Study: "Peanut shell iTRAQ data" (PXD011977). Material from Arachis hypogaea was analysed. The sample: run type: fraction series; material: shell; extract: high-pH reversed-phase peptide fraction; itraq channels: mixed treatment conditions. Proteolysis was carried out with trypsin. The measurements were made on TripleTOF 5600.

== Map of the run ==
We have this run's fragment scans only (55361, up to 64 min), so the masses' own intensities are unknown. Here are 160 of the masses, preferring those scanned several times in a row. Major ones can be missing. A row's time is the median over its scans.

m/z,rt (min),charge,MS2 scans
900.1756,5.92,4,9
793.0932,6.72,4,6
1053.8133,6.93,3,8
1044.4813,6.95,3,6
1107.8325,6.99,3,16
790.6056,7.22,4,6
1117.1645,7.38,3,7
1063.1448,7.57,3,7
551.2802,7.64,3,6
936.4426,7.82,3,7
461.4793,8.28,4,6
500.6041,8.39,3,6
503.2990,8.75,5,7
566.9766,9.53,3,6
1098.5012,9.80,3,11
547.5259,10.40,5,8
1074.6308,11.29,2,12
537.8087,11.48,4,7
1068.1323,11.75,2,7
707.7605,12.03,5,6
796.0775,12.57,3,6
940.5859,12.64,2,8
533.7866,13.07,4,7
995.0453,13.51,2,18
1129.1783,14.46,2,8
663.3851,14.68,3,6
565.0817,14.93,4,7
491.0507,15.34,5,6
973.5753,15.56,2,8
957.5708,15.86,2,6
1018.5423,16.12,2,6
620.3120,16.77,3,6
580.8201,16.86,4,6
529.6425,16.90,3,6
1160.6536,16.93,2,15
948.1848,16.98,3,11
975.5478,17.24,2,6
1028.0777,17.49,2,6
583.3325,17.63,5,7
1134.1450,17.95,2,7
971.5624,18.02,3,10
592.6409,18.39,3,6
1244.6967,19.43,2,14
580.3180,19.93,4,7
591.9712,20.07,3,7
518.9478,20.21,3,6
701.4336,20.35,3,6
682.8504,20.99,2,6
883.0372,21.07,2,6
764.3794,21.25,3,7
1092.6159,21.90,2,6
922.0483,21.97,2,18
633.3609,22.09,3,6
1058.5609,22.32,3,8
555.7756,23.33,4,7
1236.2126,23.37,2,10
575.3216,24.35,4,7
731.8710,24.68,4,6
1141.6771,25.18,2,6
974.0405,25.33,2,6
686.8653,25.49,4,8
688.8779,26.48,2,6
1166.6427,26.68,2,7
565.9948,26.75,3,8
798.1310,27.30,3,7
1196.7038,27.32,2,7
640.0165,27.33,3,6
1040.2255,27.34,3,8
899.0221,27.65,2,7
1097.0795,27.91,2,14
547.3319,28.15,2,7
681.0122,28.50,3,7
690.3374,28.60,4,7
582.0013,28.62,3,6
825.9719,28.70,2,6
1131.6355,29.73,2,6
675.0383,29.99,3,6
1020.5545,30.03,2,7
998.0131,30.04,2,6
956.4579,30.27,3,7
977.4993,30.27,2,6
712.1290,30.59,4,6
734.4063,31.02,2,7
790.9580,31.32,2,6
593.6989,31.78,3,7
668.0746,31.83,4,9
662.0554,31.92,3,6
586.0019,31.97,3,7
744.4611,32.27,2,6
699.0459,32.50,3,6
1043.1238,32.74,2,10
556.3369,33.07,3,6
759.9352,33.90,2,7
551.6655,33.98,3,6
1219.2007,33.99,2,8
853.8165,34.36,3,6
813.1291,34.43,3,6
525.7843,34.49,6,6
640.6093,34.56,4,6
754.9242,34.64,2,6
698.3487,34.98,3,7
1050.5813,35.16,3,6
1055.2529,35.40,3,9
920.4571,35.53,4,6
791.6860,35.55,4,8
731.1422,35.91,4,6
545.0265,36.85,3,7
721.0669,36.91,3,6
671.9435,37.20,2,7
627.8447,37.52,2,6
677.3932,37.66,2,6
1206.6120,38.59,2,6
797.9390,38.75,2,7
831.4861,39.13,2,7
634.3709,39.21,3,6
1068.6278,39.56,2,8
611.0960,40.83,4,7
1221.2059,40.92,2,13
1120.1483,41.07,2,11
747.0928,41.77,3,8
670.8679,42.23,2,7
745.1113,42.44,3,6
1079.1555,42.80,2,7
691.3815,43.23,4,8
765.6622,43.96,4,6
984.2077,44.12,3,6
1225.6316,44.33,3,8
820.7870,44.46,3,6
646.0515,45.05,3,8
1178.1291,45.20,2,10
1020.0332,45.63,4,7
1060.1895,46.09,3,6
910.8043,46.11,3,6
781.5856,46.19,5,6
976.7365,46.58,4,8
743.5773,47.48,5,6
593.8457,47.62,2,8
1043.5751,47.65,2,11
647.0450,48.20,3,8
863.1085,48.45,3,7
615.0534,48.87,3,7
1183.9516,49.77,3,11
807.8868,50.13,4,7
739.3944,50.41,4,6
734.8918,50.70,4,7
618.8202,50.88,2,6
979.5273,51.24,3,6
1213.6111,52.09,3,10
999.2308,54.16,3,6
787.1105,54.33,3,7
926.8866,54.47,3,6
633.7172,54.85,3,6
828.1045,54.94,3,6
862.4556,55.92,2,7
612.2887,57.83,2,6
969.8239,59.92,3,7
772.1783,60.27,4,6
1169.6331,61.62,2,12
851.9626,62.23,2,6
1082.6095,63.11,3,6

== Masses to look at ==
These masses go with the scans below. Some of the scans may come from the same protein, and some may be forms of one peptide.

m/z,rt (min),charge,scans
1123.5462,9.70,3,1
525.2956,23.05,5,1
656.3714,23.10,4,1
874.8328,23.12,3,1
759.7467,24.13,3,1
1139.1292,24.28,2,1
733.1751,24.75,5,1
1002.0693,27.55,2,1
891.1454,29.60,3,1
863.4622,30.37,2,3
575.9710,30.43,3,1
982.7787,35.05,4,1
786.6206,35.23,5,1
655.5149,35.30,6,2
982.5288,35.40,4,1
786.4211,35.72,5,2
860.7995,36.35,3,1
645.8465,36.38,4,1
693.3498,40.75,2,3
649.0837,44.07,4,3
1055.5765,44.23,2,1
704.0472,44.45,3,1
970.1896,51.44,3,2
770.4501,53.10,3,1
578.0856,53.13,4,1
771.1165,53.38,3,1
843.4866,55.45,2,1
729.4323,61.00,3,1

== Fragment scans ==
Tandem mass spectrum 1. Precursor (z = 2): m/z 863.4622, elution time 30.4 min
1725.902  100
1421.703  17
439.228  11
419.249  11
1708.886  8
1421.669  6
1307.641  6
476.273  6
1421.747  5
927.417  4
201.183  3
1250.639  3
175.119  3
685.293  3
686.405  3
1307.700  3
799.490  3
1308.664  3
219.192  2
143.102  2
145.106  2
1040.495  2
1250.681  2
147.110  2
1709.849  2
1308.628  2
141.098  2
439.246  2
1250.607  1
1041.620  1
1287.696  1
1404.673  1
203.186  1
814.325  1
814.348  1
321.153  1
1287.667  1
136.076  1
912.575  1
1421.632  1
Likeliest peptide: [+304.2054]-NGPIILEMDTYR
Certainty: moderate
Other candidates: [+304.2054]-NGPLILEMDTYR, very low
Protein: Pyruvate dehydrogenase E1 component subunit alpha (Ahy_A03g011010, A0A444ZV61)
Fragment matches, taking the likeliest candidate: 175.119 [y1], 439.228 [y3], 685.293 [y5], 814.348 [y6], 927.417 [y7], 1040.495 [y8], 1250.639 [y10], 1307.641 [y11], 419.249 [b1], 476.273 [b2], 686.405 [b4], 799.490 [b5], 912.575 [b6], 1041.620 [b7], 1287.696 [b9], 321.153 [y2-NH3], 1725.902 [precursor], 136.076 [imm(Y)]

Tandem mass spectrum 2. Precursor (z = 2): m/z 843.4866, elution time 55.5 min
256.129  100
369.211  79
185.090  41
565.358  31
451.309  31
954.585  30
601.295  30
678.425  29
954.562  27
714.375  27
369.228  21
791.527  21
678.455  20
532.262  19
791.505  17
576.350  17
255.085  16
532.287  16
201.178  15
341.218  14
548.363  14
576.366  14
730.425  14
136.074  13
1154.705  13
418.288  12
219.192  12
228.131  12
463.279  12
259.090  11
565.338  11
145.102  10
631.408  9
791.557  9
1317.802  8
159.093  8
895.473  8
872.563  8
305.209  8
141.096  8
Likeliest peptide: [+42.0106]-AAAIYSLYIINK[+304.2054]
Certainty: very high
Protein: Trafficking protein particle complex subunit (Ahy_A01g004271, A0A445AMQ1)
Fragment matches: 565.358 [y2], 678.455 [y3], 791.527 [y4], 954.585 [y5], 1154.705 [y7], 185.090 [b2], 256.129 [b3], 369.211 [b4], 532.287 [b5], 895.473 [b8], 601.295 [b6-H2O], 714.375 [b7-H2O], 228.131 [a3], 341.218 [a4], 136.074 [imm(Y)]

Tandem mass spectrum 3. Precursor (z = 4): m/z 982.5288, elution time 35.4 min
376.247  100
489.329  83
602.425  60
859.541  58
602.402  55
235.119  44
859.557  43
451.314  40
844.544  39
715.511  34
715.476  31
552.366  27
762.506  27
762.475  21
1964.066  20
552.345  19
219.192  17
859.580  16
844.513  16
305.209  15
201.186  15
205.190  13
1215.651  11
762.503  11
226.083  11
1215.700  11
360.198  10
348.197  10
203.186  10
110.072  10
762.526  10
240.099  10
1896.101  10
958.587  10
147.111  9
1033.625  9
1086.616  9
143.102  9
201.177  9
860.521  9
Likeliest peptide: [+304.2054]-AILLENQEQNGETTLAEPHIMTGVSSPPLTK[+304.2054]
Certainty: high
Protein: Subtilisin-like protease (Ahy_A04g017838, A0A445DC98)
Fragment matches: 451.314 [y1], 552.366 [y2], 762.503 [y4], 859.557 [y5], 1033.625 [y7], 376.247 [b1], 489.329 [b2], 602.425 [b3], 715.511 [b4], 844.544 [b5], 958.587 [b6], 1215.700 [b8], 1964.066 [precursor++], 235.119 [internal PH], 110.072 [imm(H)]

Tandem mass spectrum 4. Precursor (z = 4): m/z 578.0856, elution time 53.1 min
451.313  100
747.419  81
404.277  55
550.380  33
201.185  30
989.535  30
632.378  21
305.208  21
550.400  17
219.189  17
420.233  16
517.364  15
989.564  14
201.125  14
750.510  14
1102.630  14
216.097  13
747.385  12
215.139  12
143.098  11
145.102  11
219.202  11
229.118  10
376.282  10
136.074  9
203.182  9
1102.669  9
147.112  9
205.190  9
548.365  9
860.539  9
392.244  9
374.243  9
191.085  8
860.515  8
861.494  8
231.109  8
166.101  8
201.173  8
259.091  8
Likeliest peptide: [+304.2054]-VLDDIELLNTESLVK[+304.2054]
Certainty: very high
Protein: Protein EMSY-LIKE (DS421_19g646380, A0A6B9V8K6)
Fragment matches: 451.313 [y1], 550.380 [y2], 750.510 [y4], 404.277 [b1], 517.364 [b2], 747.419 [b4], 860.515 [b5], 989.535 [b6], 1102.630 [b7], 376.282 [a1], 201.125 [internal SL], 216.097 [internal NT], 229.118 [internal LD]

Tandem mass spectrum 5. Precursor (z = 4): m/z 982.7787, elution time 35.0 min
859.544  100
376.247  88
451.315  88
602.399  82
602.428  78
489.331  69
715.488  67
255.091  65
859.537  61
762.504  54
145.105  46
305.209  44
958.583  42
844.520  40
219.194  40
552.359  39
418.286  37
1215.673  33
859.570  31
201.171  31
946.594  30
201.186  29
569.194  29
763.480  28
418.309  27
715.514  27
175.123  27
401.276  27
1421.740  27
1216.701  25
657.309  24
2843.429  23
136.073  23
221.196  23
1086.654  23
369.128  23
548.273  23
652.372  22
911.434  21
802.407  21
Compared with scan 3, this peptide measures about 1.00 Da heavier. The peaks in common include that scan's b2, b3, b4, b6, y1, y2, y4 and y5.
Likeliest peptide: [+304.2054]-AILLENQEQN[+0.9840]GETTLAEPHIMTGVSSPPLTK[+304.2054]
Certainty: low
Other candidates: [+304.2054]-AILLENQEQNGETTLAEPHIMTGVSSPPLTK[+304.2054] picked at isotope +1, very low
Protein: Subtilisin-like protease (Ahy_A04g017838, A0A445DC98)
Fragment matches, taking the likeliest candidate: 451.315 [y1], 552.359 [y2], 762.504 [y4], 859.544 [y5], 946.594 [y6], 1421.740 [y24++], 376.247 [b1], 489.331 [b2], 602.428 [b3], 715.514 [b4], 958.583 [b6], 1086.654 [b7], 1215.673 [b8], 305.209 [whole tag]

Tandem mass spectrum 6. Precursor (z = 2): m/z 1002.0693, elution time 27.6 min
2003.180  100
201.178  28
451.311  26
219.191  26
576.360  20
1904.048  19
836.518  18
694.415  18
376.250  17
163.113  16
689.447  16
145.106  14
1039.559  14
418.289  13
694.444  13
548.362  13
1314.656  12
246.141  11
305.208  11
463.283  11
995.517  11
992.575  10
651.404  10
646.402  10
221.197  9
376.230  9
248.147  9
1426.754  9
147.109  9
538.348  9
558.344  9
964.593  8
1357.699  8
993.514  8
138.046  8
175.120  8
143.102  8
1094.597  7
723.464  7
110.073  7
Likeliest peptide: [+304.2054]-ASILFQETDGVSK[+304.2054]
Certainty: very high
Protein: NADP-dependent oxidoreductase domain-containing protein (Ahy_B04g072631, A0A444ZNL5)
Fragment matches: 451.311 [y1], 538.348 [y2], 694.444 [y4], 1039.559 [y7], 376.250 [b1], 463.283 [b2], 576.360 [b3], 689.447 [b4], 836.518 [b5], 964.593 [b6], 548.362 [a3]

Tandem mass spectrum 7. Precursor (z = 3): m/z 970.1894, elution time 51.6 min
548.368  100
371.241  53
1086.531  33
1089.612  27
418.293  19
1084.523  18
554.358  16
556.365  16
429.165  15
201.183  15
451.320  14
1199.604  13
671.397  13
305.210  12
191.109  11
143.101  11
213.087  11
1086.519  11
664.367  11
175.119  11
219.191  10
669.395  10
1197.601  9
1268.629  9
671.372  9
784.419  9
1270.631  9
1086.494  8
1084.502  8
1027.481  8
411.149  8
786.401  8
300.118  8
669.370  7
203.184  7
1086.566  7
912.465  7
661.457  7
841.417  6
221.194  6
Likeliest peptide: unassigned

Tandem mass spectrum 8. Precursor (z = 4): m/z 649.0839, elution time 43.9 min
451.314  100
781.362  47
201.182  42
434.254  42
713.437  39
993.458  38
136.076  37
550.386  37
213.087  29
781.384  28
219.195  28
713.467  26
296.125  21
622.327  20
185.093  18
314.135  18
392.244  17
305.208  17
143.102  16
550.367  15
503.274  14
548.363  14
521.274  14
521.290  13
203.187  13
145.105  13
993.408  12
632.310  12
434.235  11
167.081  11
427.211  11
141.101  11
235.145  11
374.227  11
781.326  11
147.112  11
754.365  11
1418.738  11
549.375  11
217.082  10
Likeliest peptide: [+304.2054]-ESEMPDPSELFTNVYVK[+304.2054]
Certainty: high
Protein: Pyruvate dehydrogenase E1 component subunit alpha (Ahy_A03g011010, A0A444ZV61)
Fragment matches: 451.314 [y1], 550.386 [y2], 713.437 [y3], 434.254 [b1], 521.290 [b2], 781.362 [b4], 993.458 [b6], 503.274 [b2-H2O], 632.310 [b3-H2O], 622.327 [a3], 167.081 [internal PS-H2O], 185.093 [internal PS], 213.087 [internal PD], 217.082 [internal SE], 296.125 [internal PSE-H2O], 314.135 [internal PSE], 136.076 [imm(Y)]

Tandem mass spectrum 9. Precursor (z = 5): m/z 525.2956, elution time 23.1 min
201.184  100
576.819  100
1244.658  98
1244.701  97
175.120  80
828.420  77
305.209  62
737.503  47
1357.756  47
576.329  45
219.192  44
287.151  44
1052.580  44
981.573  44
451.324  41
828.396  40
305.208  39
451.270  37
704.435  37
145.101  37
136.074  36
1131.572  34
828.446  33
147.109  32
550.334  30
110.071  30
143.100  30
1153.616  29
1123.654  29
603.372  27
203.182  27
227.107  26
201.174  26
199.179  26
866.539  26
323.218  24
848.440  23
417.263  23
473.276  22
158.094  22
Likeliest peptide: [+304.2054]-K[+304.2054]EDGNILLFRPEENALR
Certainty: very high
Protein: Branched-chain-amino-acid aminotransferase (Ahy_B05g079749, A0A444ZAT6)
Fragment matches: 175.120 [y1], 473.276 [y4], 828.420 [y7], 1131.572 [y9], 1244.658 [y10], 1357.756 [y11], 737.503 [b1], 866.539 [b2], 981.573 [b3], 576.819 [b5++], 158.094 [y1-NH3], 305.208 [whole tag]

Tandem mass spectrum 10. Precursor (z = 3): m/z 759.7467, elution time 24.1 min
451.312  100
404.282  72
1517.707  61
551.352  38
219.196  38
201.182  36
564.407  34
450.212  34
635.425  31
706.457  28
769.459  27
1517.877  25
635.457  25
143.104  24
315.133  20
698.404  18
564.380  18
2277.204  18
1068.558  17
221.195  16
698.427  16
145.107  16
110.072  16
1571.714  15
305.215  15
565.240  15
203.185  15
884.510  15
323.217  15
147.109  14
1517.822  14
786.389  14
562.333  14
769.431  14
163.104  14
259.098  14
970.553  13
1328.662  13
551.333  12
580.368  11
Likeliest peptide: [+304.2054]-VFFANSGTEANEAAIK[+304.2054]
Certainty: high
Protein: acetylornithine transaminase (Ahy_A09g046025, A0A445BNP5)
Fragment matches: 451.312 [y1], 564.407 [y2], 404.282 [b1], 551.352 [b2], 698.427 [b3], 769.459 [b4], 1328.662 [b10], 315.133 [internal EAN], 305.215 [whole tag]

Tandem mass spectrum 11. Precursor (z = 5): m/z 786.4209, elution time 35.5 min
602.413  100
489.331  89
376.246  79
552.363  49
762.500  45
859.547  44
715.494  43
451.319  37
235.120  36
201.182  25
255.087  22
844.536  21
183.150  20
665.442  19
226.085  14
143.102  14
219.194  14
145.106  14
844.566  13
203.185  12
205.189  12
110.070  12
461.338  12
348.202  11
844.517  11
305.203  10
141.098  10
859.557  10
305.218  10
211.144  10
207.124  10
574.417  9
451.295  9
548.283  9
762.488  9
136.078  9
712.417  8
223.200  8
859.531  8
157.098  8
Against scan 3, this peptide measures about 0.98 Da heavier. Recurring here: scan 3's b1, b2, b3, b5, y1, y2, y4 and y5.
Likeliest peptide: [+304.2054]-AILLENQEQN[+0.9840]GETTLAEPHIMTGVSSPPLTK[+304.2054]
Certainty: low
Other candidates: [+304.2054]-AILLENQEQNGETTLAEPHIMTGVSSPPLTK[+304.2054] picked at isotope +1, very low; [+304.2054]-AILLEN[+0.9840]QEQNGETTLAEPHIMTGVSSPPLTK[+304.2054], very low
Protein: Subtilisin-like protease (Ahy_A04g017838, A0A445DC98)
Fragment matches, taking the likeliest candidate: 451.319 [y1], 552.363 [y2], 665.442 [y3], 762.500 [y4], 859.557 [y5], 376.246 [b1], 489.331 [b2], 602.413 [b3], 715.494 [b4], 844.536 [b5], 461.338 [a2], 574.417 [a3], 157.098 [internal GV], 211.144 [internal PL], 348.202 [internal PHI], 110.070 [imm(H)]

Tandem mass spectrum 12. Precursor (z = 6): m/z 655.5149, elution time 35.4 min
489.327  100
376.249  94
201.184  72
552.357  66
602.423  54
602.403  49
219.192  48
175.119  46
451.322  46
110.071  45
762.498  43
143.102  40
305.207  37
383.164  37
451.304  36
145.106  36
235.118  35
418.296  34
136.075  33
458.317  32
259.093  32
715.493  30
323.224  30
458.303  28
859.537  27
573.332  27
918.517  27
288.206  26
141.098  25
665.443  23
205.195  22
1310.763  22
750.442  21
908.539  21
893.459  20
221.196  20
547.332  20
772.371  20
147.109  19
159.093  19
Compared with scan 3, this peptide measures about 0.96 Da heavier. The peaks in common include scan 3's b1, b2, b3, y1, y2, y4 and y5.
Likeliest peptide: [+304.2054]-AILLENQEQN[+0.9840]GETTLAEPHIMTGVSSPPLTK[+304.2054]
Certainty: low
Other candidates: [+304.2054]-AILLENQEQNGETTLAEPHIMTGVSSPPLTK[+304.2054] picked at isotope +1, very low; [+304.2054]-AILLEN[+0.9840]QEQNGETTLAEPHIMTGVSSPPLTK[+304.2054], very low
Protein: Subtilisin-like protease (Ahy_A04g017838, A0A445DC98)
Fragment matches, taking the likeliest candidate: 451.322 [y1], 552.357 [y2], 665.443 [y3], 762.498 [y4], 859.537 [y5], 376.249 [b1], 489.327 [b2], 602.423 [b3], 715.493 [b4], 110.071 [imm(H)]

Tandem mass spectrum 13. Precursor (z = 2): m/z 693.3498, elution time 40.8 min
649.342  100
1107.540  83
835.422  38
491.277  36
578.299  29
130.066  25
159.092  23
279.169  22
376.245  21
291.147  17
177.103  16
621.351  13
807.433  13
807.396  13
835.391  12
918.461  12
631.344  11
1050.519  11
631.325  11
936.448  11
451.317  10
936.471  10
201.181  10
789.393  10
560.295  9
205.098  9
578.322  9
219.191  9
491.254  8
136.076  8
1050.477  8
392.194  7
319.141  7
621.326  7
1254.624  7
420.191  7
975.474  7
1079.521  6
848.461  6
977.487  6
Likeliest peptide: [+304.2054]-ADSAWTGGGFL
Certainty: very high
Protein: Arf-GAP domain-containing protein (Ahy_A06g027855, A0A445CQ26)
Fragment matches: 279.169 [y2], 376.245 [b1], 491.277 [b2], 578.299 [b3], 649.342 [b4], 835.422 [b5], 936.471 [b6], 1050.519 [b8], 1107.540 [b9], 1254.624 [b10], 560.295 [b3-H2O], 631.344 [b4-H2O], 918.461 [b6-H2O], 975.474 [b7-H2O], 621.351 [a4], 807.433 [a5], 177.103 [internal GF-CO], 205.098 [internal GF], 319.141 [internal GGGF], 159.092 [imm(W)]

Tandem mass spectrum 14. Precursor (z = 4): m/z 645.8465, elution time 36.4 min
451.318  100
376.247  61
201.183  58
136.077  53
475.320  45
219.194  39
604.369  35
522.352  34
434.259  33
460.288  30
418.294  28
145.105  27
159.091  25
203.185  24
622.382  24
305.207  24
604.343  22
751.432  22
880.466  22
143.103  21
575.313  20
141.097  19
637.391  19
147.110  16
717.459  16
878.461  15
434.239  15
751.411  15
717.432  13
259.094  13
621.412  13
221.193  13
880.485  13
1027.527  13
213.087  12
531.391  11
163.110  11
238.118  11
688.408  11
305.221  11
Likeliest peptide: [+304.2054]-AVFEEFNYTAGPTVEVAK[+304.2054]
Certainty: very high
Protein: Large ribosomal subunit protein uL18c (Ahy_B03g065166, A0A445A0W4)
Fragment matches: 451.318 [y1], 522.352 [y2], 621.412 [y3], 376.247 [b1], 475.320 [b2], 622.382 [b3], 751.432 [b4], 880.466 [b5], 1027.527 [b6], 604.369 [b3-H2O], 136.077 [imm(Y)]

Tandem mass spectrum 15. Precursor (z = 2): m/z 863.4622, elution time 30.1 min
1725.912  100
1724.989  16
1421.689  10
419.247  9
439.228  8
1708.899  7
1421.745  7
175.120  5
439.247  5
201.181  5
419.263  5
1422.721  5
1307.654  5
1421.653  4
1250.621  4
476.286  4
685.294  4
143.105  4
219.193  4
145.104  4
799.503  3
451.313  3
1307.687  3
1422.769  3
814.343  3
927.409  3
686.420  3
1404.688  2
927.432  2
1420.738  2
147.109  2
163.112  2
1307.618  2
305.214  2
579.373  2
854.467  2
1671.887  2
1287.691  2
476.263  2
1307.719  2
Likeliest peptide: [+304.2054]-NGPIILEMDTYR
Certainty: moderate
Other candidates: [+304.2054]-NGPLILEMDTYR, very low
Protein: Pyruvate dehydrogenase E1 component subunit alpha (Ahy_A03g011010, A0A444ZV61)
Fragment matches, taking the likeliest candidate: 175.120 [y1], 439.228 [y3], 685.294 [y5], 814.343 [y6], 927.432 [y7], 1250.621 [y10], 1307.654 [y11], 419.263 [b1], 476.286 [b2], 686.420 [b4], 799.503 [b5], 1287.691 [b9], 854.467 [precursor-H2O++], 1725.912 [precursor], 305.214 [whole tag]

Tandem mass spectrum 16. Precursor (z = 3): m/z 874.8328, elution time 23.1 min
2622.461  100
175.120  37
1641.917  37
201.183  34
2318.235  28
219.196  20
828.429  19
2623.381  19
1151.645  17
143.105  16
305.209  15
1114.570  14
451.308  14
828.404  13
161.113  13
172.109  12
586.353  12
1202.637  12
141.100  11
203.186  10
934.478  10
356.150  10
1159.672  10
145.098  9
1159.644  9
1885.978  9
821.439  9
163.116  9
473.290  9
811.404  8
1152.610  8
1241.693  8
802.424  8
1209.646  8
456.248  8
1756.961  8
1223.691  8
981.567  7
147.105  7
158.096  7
The same neutral mass as scan 9, in a different charge state and at about the same time. Shared peaks include that scan's b3, y1 and y7.
Likeliest peptide: [+304.2054]-K[+304.2054]EDGNILLFRPEENALR
Certainty: high
Protein: Branched-chain-amino-acid aminotransferase (Ahy_B05g079749, A0A444ZAT6)
Fragment matches: 175.120 [y1], 473.290 [y4], 828.429 [y7], 1641.917 [y14], 1756.961 [y15], 1885.978 [y16], 981.567 [b3], 158.096 [y1-NH3], 456.248 [y4-NH3], 811.404 [y7-NH3], 1114.570 [y9-NH3], 934.478 [y16-H2O++], 2318.235 [b15-NH3], 1159.644 [b15-NH3++], 356.150 [internal PEE]

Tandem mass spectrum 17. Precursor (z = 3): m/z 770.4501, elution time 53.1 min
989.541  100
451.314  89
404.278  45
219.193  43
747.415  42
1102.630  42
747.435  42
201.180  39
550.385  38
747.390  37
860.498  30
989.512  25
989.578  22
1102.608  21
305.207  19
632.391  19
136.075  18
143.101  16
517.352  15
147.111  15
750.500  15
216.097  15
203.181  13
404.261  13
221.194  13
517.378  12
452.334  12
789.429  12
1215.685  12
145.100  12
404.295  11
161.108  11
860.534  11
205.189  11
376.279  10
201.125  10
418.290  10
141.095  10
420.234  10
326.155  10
Same neutral mass as scan 4, at another charge and at about the same time. The peaks in common include that scan's b1, b4, b5, b6, b7, y1, y2 and y4.
Likeliest peptide: [+304.2054]-VLDDIELLNTESLVK[+304.2054]
Certainty: very high
Protein: Protein EMSY-LIKE (DS421_19g646380, A0A6B9V8K6)
Fragment matches: 451.314 [y1], 550.385 [y2], 750.500 [y4], 404.278 [b1], 632.391 [b3], 747.415 [b4], 860.498 [b5], 989.541 [b6], 1102.630 [b7], 376.279 [a1], 216.097 [internal NT]

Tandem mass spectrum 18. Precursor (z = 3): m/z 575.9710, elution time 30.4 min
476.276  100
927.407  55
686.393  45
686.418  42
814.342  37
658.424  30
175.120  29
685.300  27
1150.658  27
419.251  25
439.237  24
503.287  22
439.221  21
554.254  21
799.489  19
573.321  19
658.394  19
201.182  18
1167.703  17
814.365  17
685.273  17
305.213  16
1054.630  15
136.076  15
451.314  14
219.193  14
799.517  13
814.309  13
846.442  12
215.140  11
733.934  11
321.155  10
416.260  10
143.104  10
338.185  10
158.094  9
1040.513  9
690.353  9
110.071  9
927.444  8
Likeliest peptide: [+304.2054]-NGPIILEMDTYR
Certainty: moderate
Other candidates: [+304.2054]-NGPLILEMDTYR, very low
Protein: Pyruvate dehydrogenase E1 component subunit alpha (Ahy_A03g011010, A0A444ZV61)
Fragment matches, taking the likeliest candidate: 175.120 [y1], 338.185 [y2], 439.237 [y3], 554.254 [y4], 685.300 [y5], 814.342 [y6], 927.407 [y7], 1040.513 [y8], 419.251 [b1], 476.276 [b2], 573.321 [b3], 686.418 [b4], 799.489 [b5], 158.094 [y1-NH3], 321.155 [y2-NH3], 658.424 [a4], 136.076 [imm(Y)], 305.213 [whole tag]

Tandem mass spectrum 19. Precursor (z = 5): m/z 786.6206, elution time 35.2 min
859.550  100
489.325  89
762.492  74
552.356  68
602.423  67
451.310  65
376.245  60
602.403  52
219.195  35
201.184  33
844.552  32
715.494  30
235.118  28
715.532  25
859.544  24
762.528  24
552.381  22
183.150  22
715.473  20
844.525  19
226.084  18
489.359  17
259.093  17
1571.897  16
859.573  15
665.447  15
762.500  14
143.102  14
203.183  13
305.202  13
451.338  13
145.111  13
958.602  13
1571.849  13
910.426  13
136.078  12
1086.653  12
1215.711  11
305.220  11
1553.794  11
Likeliest peptide: [+304.2054]-AILLENQEQN[+0.9840]GETTLAEPHIMTGVSSPPLTK[+304.2054] picked at isotope +1
Certainty: moderate
Other candidates: [+304.2054]-AILLENQEQ[+0.9840]N[+0.9840]GETTLAEPHIMTGVSSPPLTK[+304.2054], very low
Protein: Subtilisin-like protease (Ahy_A04g017838, A0A445DC98), if the peptide is right
Fragment matches, taking the likeliest candidate: 451.310 [y1], 552.356 [y2], 665.447 [y3], 762.500 [y4], 859.550 [y5], 376.245 [b1], 489.325 [b2], 602.423 [b3], 715.494 [b4], 844.552 [b5], 958.602 [b6], 1086.653 [b7], 1215.711 [b8], 235.118 [internal PH]

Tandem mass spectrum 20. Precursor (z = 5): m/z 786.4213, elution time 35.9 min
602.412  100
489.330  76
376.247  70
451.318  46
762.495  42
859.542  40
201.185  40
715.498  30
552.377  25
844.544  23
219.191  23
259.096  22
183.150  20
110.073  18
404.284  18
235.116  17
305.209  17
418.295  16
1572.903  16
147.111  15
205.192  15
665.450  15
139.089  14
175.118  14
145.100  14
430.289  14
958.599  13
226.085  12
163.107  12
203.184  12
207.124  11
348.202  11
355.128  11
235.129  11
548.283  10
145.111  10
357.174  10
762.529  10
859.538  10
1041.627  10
Relative to scan 3, the neutral mass is about 0.98 Da heavier. The peaks in common include that scan's b3, b4, b5, b6, y1, y2, y4 and y5.
Likeliest peptide: [+304.2054]-AILLENQEQN[+0.9840]GETTLAEPHIMTGVSSPPLTK[+304.2054]
Certainty: low
Other candidates: [+304.2054]-AILLENQEQNGETTLAEPHIMTGVSSPPLTK[+304.2054] picked at isotope +1, very low
Protein: Subtilisin-like protease (Ahy_A04g017838, A0A445DC98)
Fragment matches, taking the likeliest candidate: 451.318 [y1], 552.377 [y2], 665.450 [y3], 762.495 [y4], 859.542 [y5], 430.289 [y5++], 376.247 [b1], 489.330 [b2], 602.412 [b3], 715.498 [b4], 844.544 [b5], 958.599 [b6], 207.124 [internal PH-CO], 235.116 [internal PH], 348.202 [internal PHI], 357.174 [internal LEN], 110.073 [imm(H)], 305.209 [whole tag]

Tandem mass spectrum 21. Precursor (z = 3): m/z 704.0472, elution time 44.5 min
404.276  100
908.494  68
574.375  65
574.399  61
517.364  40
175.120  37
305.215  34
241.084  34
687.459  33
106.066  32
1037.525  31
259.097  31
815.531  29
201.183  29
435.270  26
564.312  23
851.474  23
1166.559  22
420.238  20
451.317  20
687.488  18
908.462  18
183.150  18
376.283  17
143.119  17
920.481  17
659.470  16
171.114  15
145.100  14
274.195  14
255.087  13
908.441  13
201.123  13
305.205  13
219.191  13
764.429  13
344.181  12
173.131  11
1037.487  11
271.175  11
Likeliest peptide: [+304.2054]-VLGLQEEEGSSLEFLR
Certainty: very high
Protein: DUF1995 domain-containing protein (Ahy_B09g094620, A0A444XBZ5)
Fragment matches: 175.120 [y1], 435.270 [y3], 564.312 [y4], 764.429 [y6], 851.474 [y7], 908.494 [y8], 1037.525 [y9], 1166.559 [y10], 404.276 [b1], 517.364 [b2], 687.459 [b4], 815.531 [b5], 271.175 [y2-NH3], 376.283 [a1], 659.470 [a4], 143.119 [internal LG-CO], 171.114 [internal LG], 201.123 [internal SL]

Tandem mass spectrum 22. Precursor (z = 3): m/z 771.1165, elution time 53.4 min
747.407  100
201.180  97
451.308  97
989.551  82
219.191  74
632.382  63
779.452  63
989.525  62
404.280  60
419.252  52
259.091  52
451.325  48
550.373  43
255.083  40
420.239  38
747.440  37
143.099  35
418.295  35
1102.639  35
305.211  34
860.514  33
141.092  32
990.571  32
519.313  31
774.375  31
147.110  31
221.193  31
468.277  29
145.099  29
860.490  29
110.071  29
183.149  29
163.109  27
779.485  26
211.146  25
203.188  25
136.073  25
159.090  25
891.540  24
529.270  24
Likeliest peptide: [+304.2054]-VLDDIELLNTESLVK[+304.2054] picked at isotope +2
Certainty: moderate
Other candidates: [+304.2054]-VLDDIELLN[+0.9840]TESLVK[+304.2054] picked at isotope +1, very low
Protein: Protein EMSY-LIKE (DS421_19g646380, A0A6B9V8K6)
Fragment matches, taking the likeliest candidate: 451.325 [y1], 404.280 [b1], 632.382 [b3], 747.407 [b4], 860.514 [b5], 989.551 [b6], 1102.639 [b7]

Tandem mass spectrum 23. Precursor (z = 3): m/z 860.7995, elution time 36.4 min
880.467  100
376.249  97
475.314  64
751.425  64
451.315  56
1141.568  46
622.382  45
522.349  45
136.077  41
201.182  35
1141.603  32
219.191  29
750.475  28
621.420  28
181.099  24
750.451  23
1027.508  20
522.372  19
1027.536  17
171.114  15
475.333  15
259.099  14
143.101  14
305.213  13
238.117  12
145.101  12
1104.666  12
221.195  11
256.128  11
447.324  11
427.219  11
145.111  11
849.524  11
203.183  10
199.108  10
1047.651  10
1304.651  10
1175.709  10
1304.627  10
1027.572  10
The same neutral mass as scan 14, at another charge and at about the same time. Shared peaks include that scan's b2, b3, b4, b5, b6, y1, y2 and y3.
Likeliest peptide: [+304.2054]-AVFEEFNYTAGPTVEVAK[+304.2054]
Certainty: very high
Protein: Large ribosomal subunit protein uL18c (Ahy_B03g065166, A0A445A0W4)
Fragment matches: 451.315 [y1], 522.349 [y2], 621.420 [y3], 750.475 [y4], 849.524 [y5], 1047.651 [y7], 1104.666 [y8], 1175.709 [y9], 376.249 [b1], 475.314 [b2], 622.382 [b3], 751.425 [b4], 880.467 [b5], 1027.536 [b6], 1141.568 [b7], 1304.651 [b8], 447.324 [a2], 171.114 [internal VA], 199.108 [internal PT], 238.117 [internal GPT-H2O], 256.128 [internal GPT], 427.219 [internal PTVE], 136.077 [imm(Y)], 305.213 [whole tag]

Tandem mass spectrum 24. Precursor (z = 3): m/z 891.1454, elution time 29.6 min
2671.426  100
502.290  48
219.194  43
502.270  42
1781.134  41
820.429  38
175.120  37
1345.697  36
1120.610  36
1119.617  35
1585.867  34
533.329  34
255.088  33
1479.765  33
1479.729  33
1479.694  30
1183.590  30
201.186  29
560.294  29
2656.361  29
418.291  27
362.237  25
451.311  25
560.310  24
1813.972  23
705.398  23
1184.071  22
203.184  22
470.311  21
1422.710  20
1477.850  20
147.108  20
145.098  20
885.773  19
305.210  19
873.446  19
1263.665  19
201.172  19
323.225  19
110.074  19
Likeliest peptide: unassigned

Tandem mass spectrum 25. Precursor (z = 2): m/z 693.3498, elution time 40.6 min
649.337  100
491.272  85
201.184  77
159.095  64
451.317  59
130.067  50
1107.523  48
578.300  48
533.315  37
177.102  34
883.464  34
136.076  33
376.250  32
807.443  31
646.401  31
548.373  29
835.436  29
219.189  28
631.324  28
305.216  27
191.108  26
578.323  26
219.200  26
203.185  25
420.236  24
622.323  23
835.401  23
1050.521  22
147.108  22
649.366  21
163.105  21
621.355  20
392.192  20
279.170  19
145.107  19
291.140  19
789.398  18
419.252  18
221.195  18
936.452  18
The same precursor as scan 13 and at about the same time. Shared peaks include that scan's b2, b3, b4, b5, b6, b8, b9 and y2.
Likeliest peptide: [+304.2054]-ADSAWTGGGFL
Certainty: very high
Protein: Arf-GAP domain-containing protein (Ahy_A06g027855, A0A445CQ26)
Fragment matches: 279.170 [y2], 376.250 [b1], 491.272 [b2], 578.300 [b3], 649.337 [b4], 835.436 [b5], 936.452 [b6], 1050.521 [b8], 1107.523 [b9], 631.324 [b4-H2O], 159.095 [imm(W)]

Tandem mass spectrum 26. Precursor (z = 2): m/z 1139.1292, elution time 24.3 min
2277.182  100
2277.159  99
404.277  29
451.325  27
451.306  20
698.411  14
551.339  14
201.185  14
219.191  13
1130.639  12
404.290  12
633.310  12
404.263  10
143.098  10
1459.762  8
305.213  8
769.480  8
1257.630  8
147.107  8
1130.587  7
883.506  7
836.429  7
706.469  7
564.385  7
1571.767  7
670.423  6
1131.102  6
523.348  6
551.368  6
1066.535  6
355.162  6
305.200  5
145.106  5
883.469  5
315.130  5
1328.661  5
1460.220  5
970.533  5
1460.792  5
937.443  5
Same neutral mass as scan 10, at another charge and at about the same time. Recurring here: that scan's b1, b2, b3 and b10.
Likeliest peptide: [+304.2054]-VFFANSGTEANEAAIK[+304.2054]
Certainty: very high
Protein: acetylornithine transaminase (Ahy_A09g046025, A0A445BNP5)
Fragment matches: 451.325 [y1], 564.385 [y2], 706.469 [y4], 404.277 [b1], 551.339 [b2], 698.411 [b3], 883.506 [b5], 970.533 [b6], 1257.630 [b9], 1328.661 [b10], 1571.767 [b12], 523.348 [a2], 670.423 [a3], 1130.587 [precursor-NH3++]

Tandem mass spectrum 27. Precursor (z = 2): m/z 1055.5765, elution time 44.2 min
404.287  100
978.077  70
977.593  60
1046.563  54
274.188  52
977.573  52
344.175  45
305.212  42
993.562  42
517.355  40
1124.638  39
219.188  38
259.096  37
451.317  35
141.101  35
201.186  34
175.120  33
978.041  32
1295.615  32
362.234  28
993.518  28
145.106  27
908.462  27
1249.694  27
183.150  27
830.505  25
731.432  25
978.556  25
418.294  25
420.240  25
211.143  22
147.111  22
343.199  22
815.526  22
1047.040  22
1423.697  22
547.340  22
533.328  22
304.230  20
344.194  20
Likeliest peptide: [+304.2054]-VLPTDATDETVRVYAR
Certainty: moderate
Fragment matches: 175.120 [y1], 993.562 [y8], 404.287 [b1], 830.505 [b5]

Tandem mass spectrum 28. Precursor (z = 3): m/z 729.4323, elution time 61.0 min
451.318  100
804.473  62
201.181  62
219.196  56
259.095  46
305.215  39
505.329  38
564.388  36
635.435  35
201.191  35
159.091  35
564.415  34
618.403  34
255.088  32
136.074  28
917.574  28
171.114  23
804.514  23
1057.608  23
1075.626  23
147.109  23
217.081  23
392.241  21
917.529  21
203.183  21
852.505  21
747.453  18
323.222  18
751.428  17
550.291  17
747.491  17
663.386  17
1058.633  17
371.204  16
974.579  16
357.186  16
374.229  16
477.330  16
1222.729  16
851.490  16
Likeliest peptide: [+304.2054]-SIIEGIGTFISEAIK[+304.2054]
Certainty: very high
Protein: Importin N-terminal domain-containing protein (Ahy_B03g065670, A0A445A258)
Fragment matches: 451.318 [y1], 635.435 [y3], 392.241 [b1], 505.329 [b2], 618.403 [b3], 747.453 [b4], 804.473 [b5], 917.574 [b6], 974.579 [b7], 1075.626 [b8], 374.229 [y4-NH3++], 1057.608 [b8-H2O], 477.330 [a2]

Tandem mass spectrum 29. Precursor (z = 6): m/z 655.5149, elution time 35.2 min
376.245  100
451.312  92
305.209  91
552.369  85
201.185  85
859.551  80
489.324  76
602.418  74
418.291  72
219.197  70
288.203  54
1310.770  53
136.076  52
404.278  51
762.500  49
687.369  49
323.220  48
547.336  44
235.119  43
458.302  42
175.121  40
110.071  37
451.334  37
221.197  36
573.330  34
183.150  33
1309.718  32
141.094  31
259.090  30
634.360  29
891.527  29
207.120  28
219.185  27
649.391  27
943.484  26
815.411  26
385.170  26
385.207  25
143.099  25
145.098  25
Likeliest peptide: [+304.2054]-AILLENQEQN[+0.9840]GETTLAEPHIMTGVSSPPLTK[+304.2054]
Certainty: low
Other candidates: [+304.2054]-AILLEN[+0.9840]QEQNGETTLAEPHIMTGVSSPPLTK[+304.2054], very low; [+304.2054]-AILLENQEQNGETTLAEPHIMTGVSSPPLTK[+304.2054] picked at isotope +1, very low
Protein: Subtilisin-like protease (Ahy_A04g017838, A0A445DC98), if the peptide is right
Fragment matches, taking the likeliest candidate: 451.312 [y1], 552.369 [y2], 762.500 [y4], 859.551 [y5], 376.245 [b1], 602.418 [b3], 110.071 [imm(H)], 305.209 [whole tag]

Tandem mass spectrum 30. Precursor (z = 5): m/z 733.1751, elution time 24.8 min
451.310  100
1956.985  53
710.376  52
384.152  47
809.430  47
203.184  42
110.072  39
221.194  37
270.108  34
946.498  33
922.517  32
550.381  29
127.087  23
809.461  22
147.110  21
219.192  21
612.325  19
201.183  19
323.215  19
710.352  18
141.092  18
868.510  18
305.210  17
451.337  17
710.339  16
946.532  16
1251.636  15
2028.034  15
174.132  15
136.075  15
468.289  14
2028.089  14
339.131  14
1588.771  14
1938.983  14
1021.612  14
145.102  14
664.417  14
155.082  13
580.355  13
Likeliest peptide: no peptide assigned

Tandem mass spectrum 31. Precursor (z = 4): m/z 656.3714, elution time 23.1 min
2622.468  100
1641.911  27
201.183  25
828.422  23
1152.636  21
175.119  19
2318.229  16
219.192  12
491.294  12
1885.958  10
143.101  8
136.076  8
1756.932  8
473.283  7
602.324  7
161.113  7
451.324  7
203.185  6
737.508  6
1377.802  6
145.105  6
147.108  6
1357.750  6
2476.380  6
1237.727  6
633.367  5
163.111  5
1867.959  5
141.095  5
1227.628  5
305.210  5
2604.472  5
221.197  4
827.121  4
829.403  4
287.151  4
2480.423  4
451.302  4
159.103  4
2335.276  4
Same neutral mass as scan 9, at another charge and at about the same time. Shared peaks include scan 9's b1, y1, y4, y7 and y11.
Likeliest peptide: [+304.2054]-K[+304.2054]EDGNILLFRPEENALR
Certainty: very high
Protein: Branched-chain-amino-acid aminotransferase (Ahy_B05g079749, A0A444ZAT6)
Fragment matches: 175.119 [y1], 473.283 [y4], 602.324 [y5], 828.422 [y7], 1357.750 [y11], 1641.911 [y14], 1756.932 [y15], 1885.958 [y16], 737.508 [b1], 491.294 [b3++], 1152.636 [b5], 633.367 [b6++], 2335.276 [b15], 1867.959 [y16-H2O], 2318.229 [b15-NH3], 2622.468 [precursor], 305.210 [whole tag]

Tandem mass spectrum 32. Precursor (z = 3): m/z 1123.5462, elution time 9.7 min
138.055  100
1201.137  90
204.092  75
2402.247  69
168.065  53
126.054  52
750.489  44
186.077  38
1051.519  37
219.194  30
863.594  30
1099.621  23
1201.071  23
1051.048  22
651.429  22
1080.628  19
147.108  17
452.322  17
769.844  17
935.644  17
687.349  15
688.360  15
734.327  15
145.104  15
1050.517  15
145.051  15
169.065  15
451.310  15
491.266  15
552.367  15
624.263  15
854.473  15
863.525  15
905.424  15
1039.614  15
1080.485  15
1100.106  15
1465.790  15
Likeliest peptide: unidentified

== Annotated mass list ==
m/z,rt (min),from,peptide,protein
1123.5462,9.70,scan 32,unknown,-
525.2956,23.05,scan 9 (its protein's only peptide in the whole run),[+304.2054]-K[+304.2054]EDGNILLFRPEENALR,Branched-chain-amino-acid aminotransferase (A0A444ZAT6) (rests on one peptide)
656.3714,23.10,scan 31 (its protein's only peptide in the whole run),[+304.2054]-K[+304.2054]EDGNILLFRPEENALR,Branched-chain-amino-acid aminotransferase (A0A444ZAT6) (rests on one peptide)
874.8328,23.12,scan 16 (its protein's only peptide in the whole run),[+304.2054]-K[+304.2054]EDGNILLFRPEENALR,Branched-chain-amino-acid aminotransferase (A0A444ZAT6) (rests on one peptide)
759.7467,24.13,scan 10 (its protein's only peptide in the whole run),[+304.2054]-VFFANSGTEANEAAIK[+304.2054],acetylornithine transaminase (A0A445BNP5) (rests on one peptide)
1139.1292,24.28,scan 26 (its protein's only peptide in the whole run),[+304.2054]-VFFANSGTEANEAAIK[+304.2054],acetylornithine transaminase (A0A445BNP5) (rests on one peptide)
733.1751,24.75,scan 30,unknown,-
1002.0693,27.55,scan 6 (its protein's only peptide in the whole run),[+304.2054]-ASILFQETDGVSK[+304.2054],NADP-dependent oxidoreductase domain-containing protein (A0A444ZNL5) (rests on one peptide)
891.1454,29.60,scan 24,unknown,-
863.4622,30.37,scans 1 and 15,[+304.2054]-NGPIILEMDTYR (I or L uncertain),Pyruvate dehydrogenase E1 component subunit alpha (A0A444ZV61)
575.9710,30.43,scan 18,[+304.2054]-NGPIILEMDTYR (I or L uncertain),Pyruvate dehydrogenase E1 component subunit alpha (A0A444ZV61)
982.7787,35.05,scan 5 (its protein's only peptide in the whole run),[+304.2054]-AILLENQEQN[+0.9840]GETTLAEPHIMTGVSSPPLTK[+304.2054] (uncertain),Subtilisin-like protease (A0A445DC98) (rests on one peptide)
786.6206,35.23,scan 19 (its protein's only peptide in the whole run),[+304.2054]-AILLENQEQN[+0.9840]GETTLAEPHIMTGVSSPPLTK[+304.2054] picked at isotope +1 (uncertain),"Subtilisin-like protease (A0A445DC98), if the peptide is right (rests on one peptide)"
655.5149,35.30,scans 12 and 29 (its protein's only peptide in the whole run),[+304.2054]-AILLENQEQN[+0.9840]GETTLAEPHIMTGVSSPPLTK[+304.2054] (uncertain),Subtilisin-like protease (A0A445DC98) (rests on one peptide)
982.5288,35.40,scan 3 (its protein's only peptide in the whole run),[+304.2054]-AILLENQEQNGETTLAEPHIMTGVSSPPLTK[+304.2054],Subtilisin-like protease (A0A445DC98) (rests on one peptide)
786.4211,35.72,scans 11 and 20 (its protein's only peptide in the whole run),[+304.2054]-AILLENQEQN[+0.9840]GETTLAEPHIMTGVSSPPLTK[+304.2054] (uncertain),Subtilisin-like protease (A0A445DC98) (rests on one peptide)
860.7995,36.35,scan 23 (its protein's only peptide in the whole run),[+304.2054]-AVFEEFNYTAGPTVEVAK[+304.2054],Large ribosomal subunit protein uL18c (A0A445A0W4) (rests on one peptide)
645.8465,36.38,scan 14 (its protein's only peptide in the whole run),[+304.2054]-AVFEEFNYTAGPTVEVAK[+304.2054],Large ribosomal subunit protein uL18c (A0A445A0W4) (rests on one peptide)
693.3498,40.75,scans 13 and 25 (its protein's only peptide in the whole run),[+304.2054]-ADSAWTGGGFL,Arf-GAP domain-containing protein (A0A445CQ26) (rests on one peptide)
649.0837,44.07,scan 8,[+304.2054]-ESEMPDPSELFTNVYVK[+304.2054],Pyruvate dehydrogenase E1 component subunit alpha (A0A444ZV61)
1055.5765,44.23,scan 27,[+304.2054]-VLPTDATDETVRVYAR (uncertain),-
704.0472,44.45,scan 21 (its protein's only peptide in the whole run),[+304.2054]-VLGLQEEEGSSLEFLR,DUF1995 domain-containing protein (A0A444XBZ5) (rests on one peptide)
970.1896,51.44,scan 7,unknown,-
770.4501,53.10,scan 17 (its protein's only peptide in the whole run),[+304.2054]-VLDDIELLNTESLVK[+304.2054],Protein EMSY-LIKE (A0A6B9V8K6) (rests on one peptide)
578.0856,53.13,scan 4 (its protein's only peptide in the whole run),[+304.2054]-VLDDIELLNTESLVK[+304.2054],Protein EMSY-LIKE (A0A6B9V8K6) (rests on one peptide)
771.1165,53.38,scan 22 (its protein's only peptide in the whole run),[+304.2054]-VLDDIELLNTESLVK[+304.2054] picked at isotope +2 (uncertain),Protein EMSY-LIKE (A0A6B9V8K6) (rests on one peptide)
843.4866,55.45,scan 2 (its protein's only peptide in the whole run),[+42.0106]-AAAIYSLYIINK[+304.2054],Trafficking protein particle complex subunit (A0A445AMQ1) (rests on one peptide)
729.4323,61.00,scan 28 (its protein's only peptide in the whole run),[+304.2054]-SIIEGIGTFISEAIK[+304.2054],Importin N-terminal domain-containing protein (A0A445A258) (rests on one peptide)

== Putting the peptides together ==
- Scans 1, 8, 15 and 18: 2 peptides of Pyruvate dehydrogenase E1 component subunit alpha (Ahy_A03g011010, A0A444ZV61). These scans cover residues 280-291 and 358-374 of its 393 residues.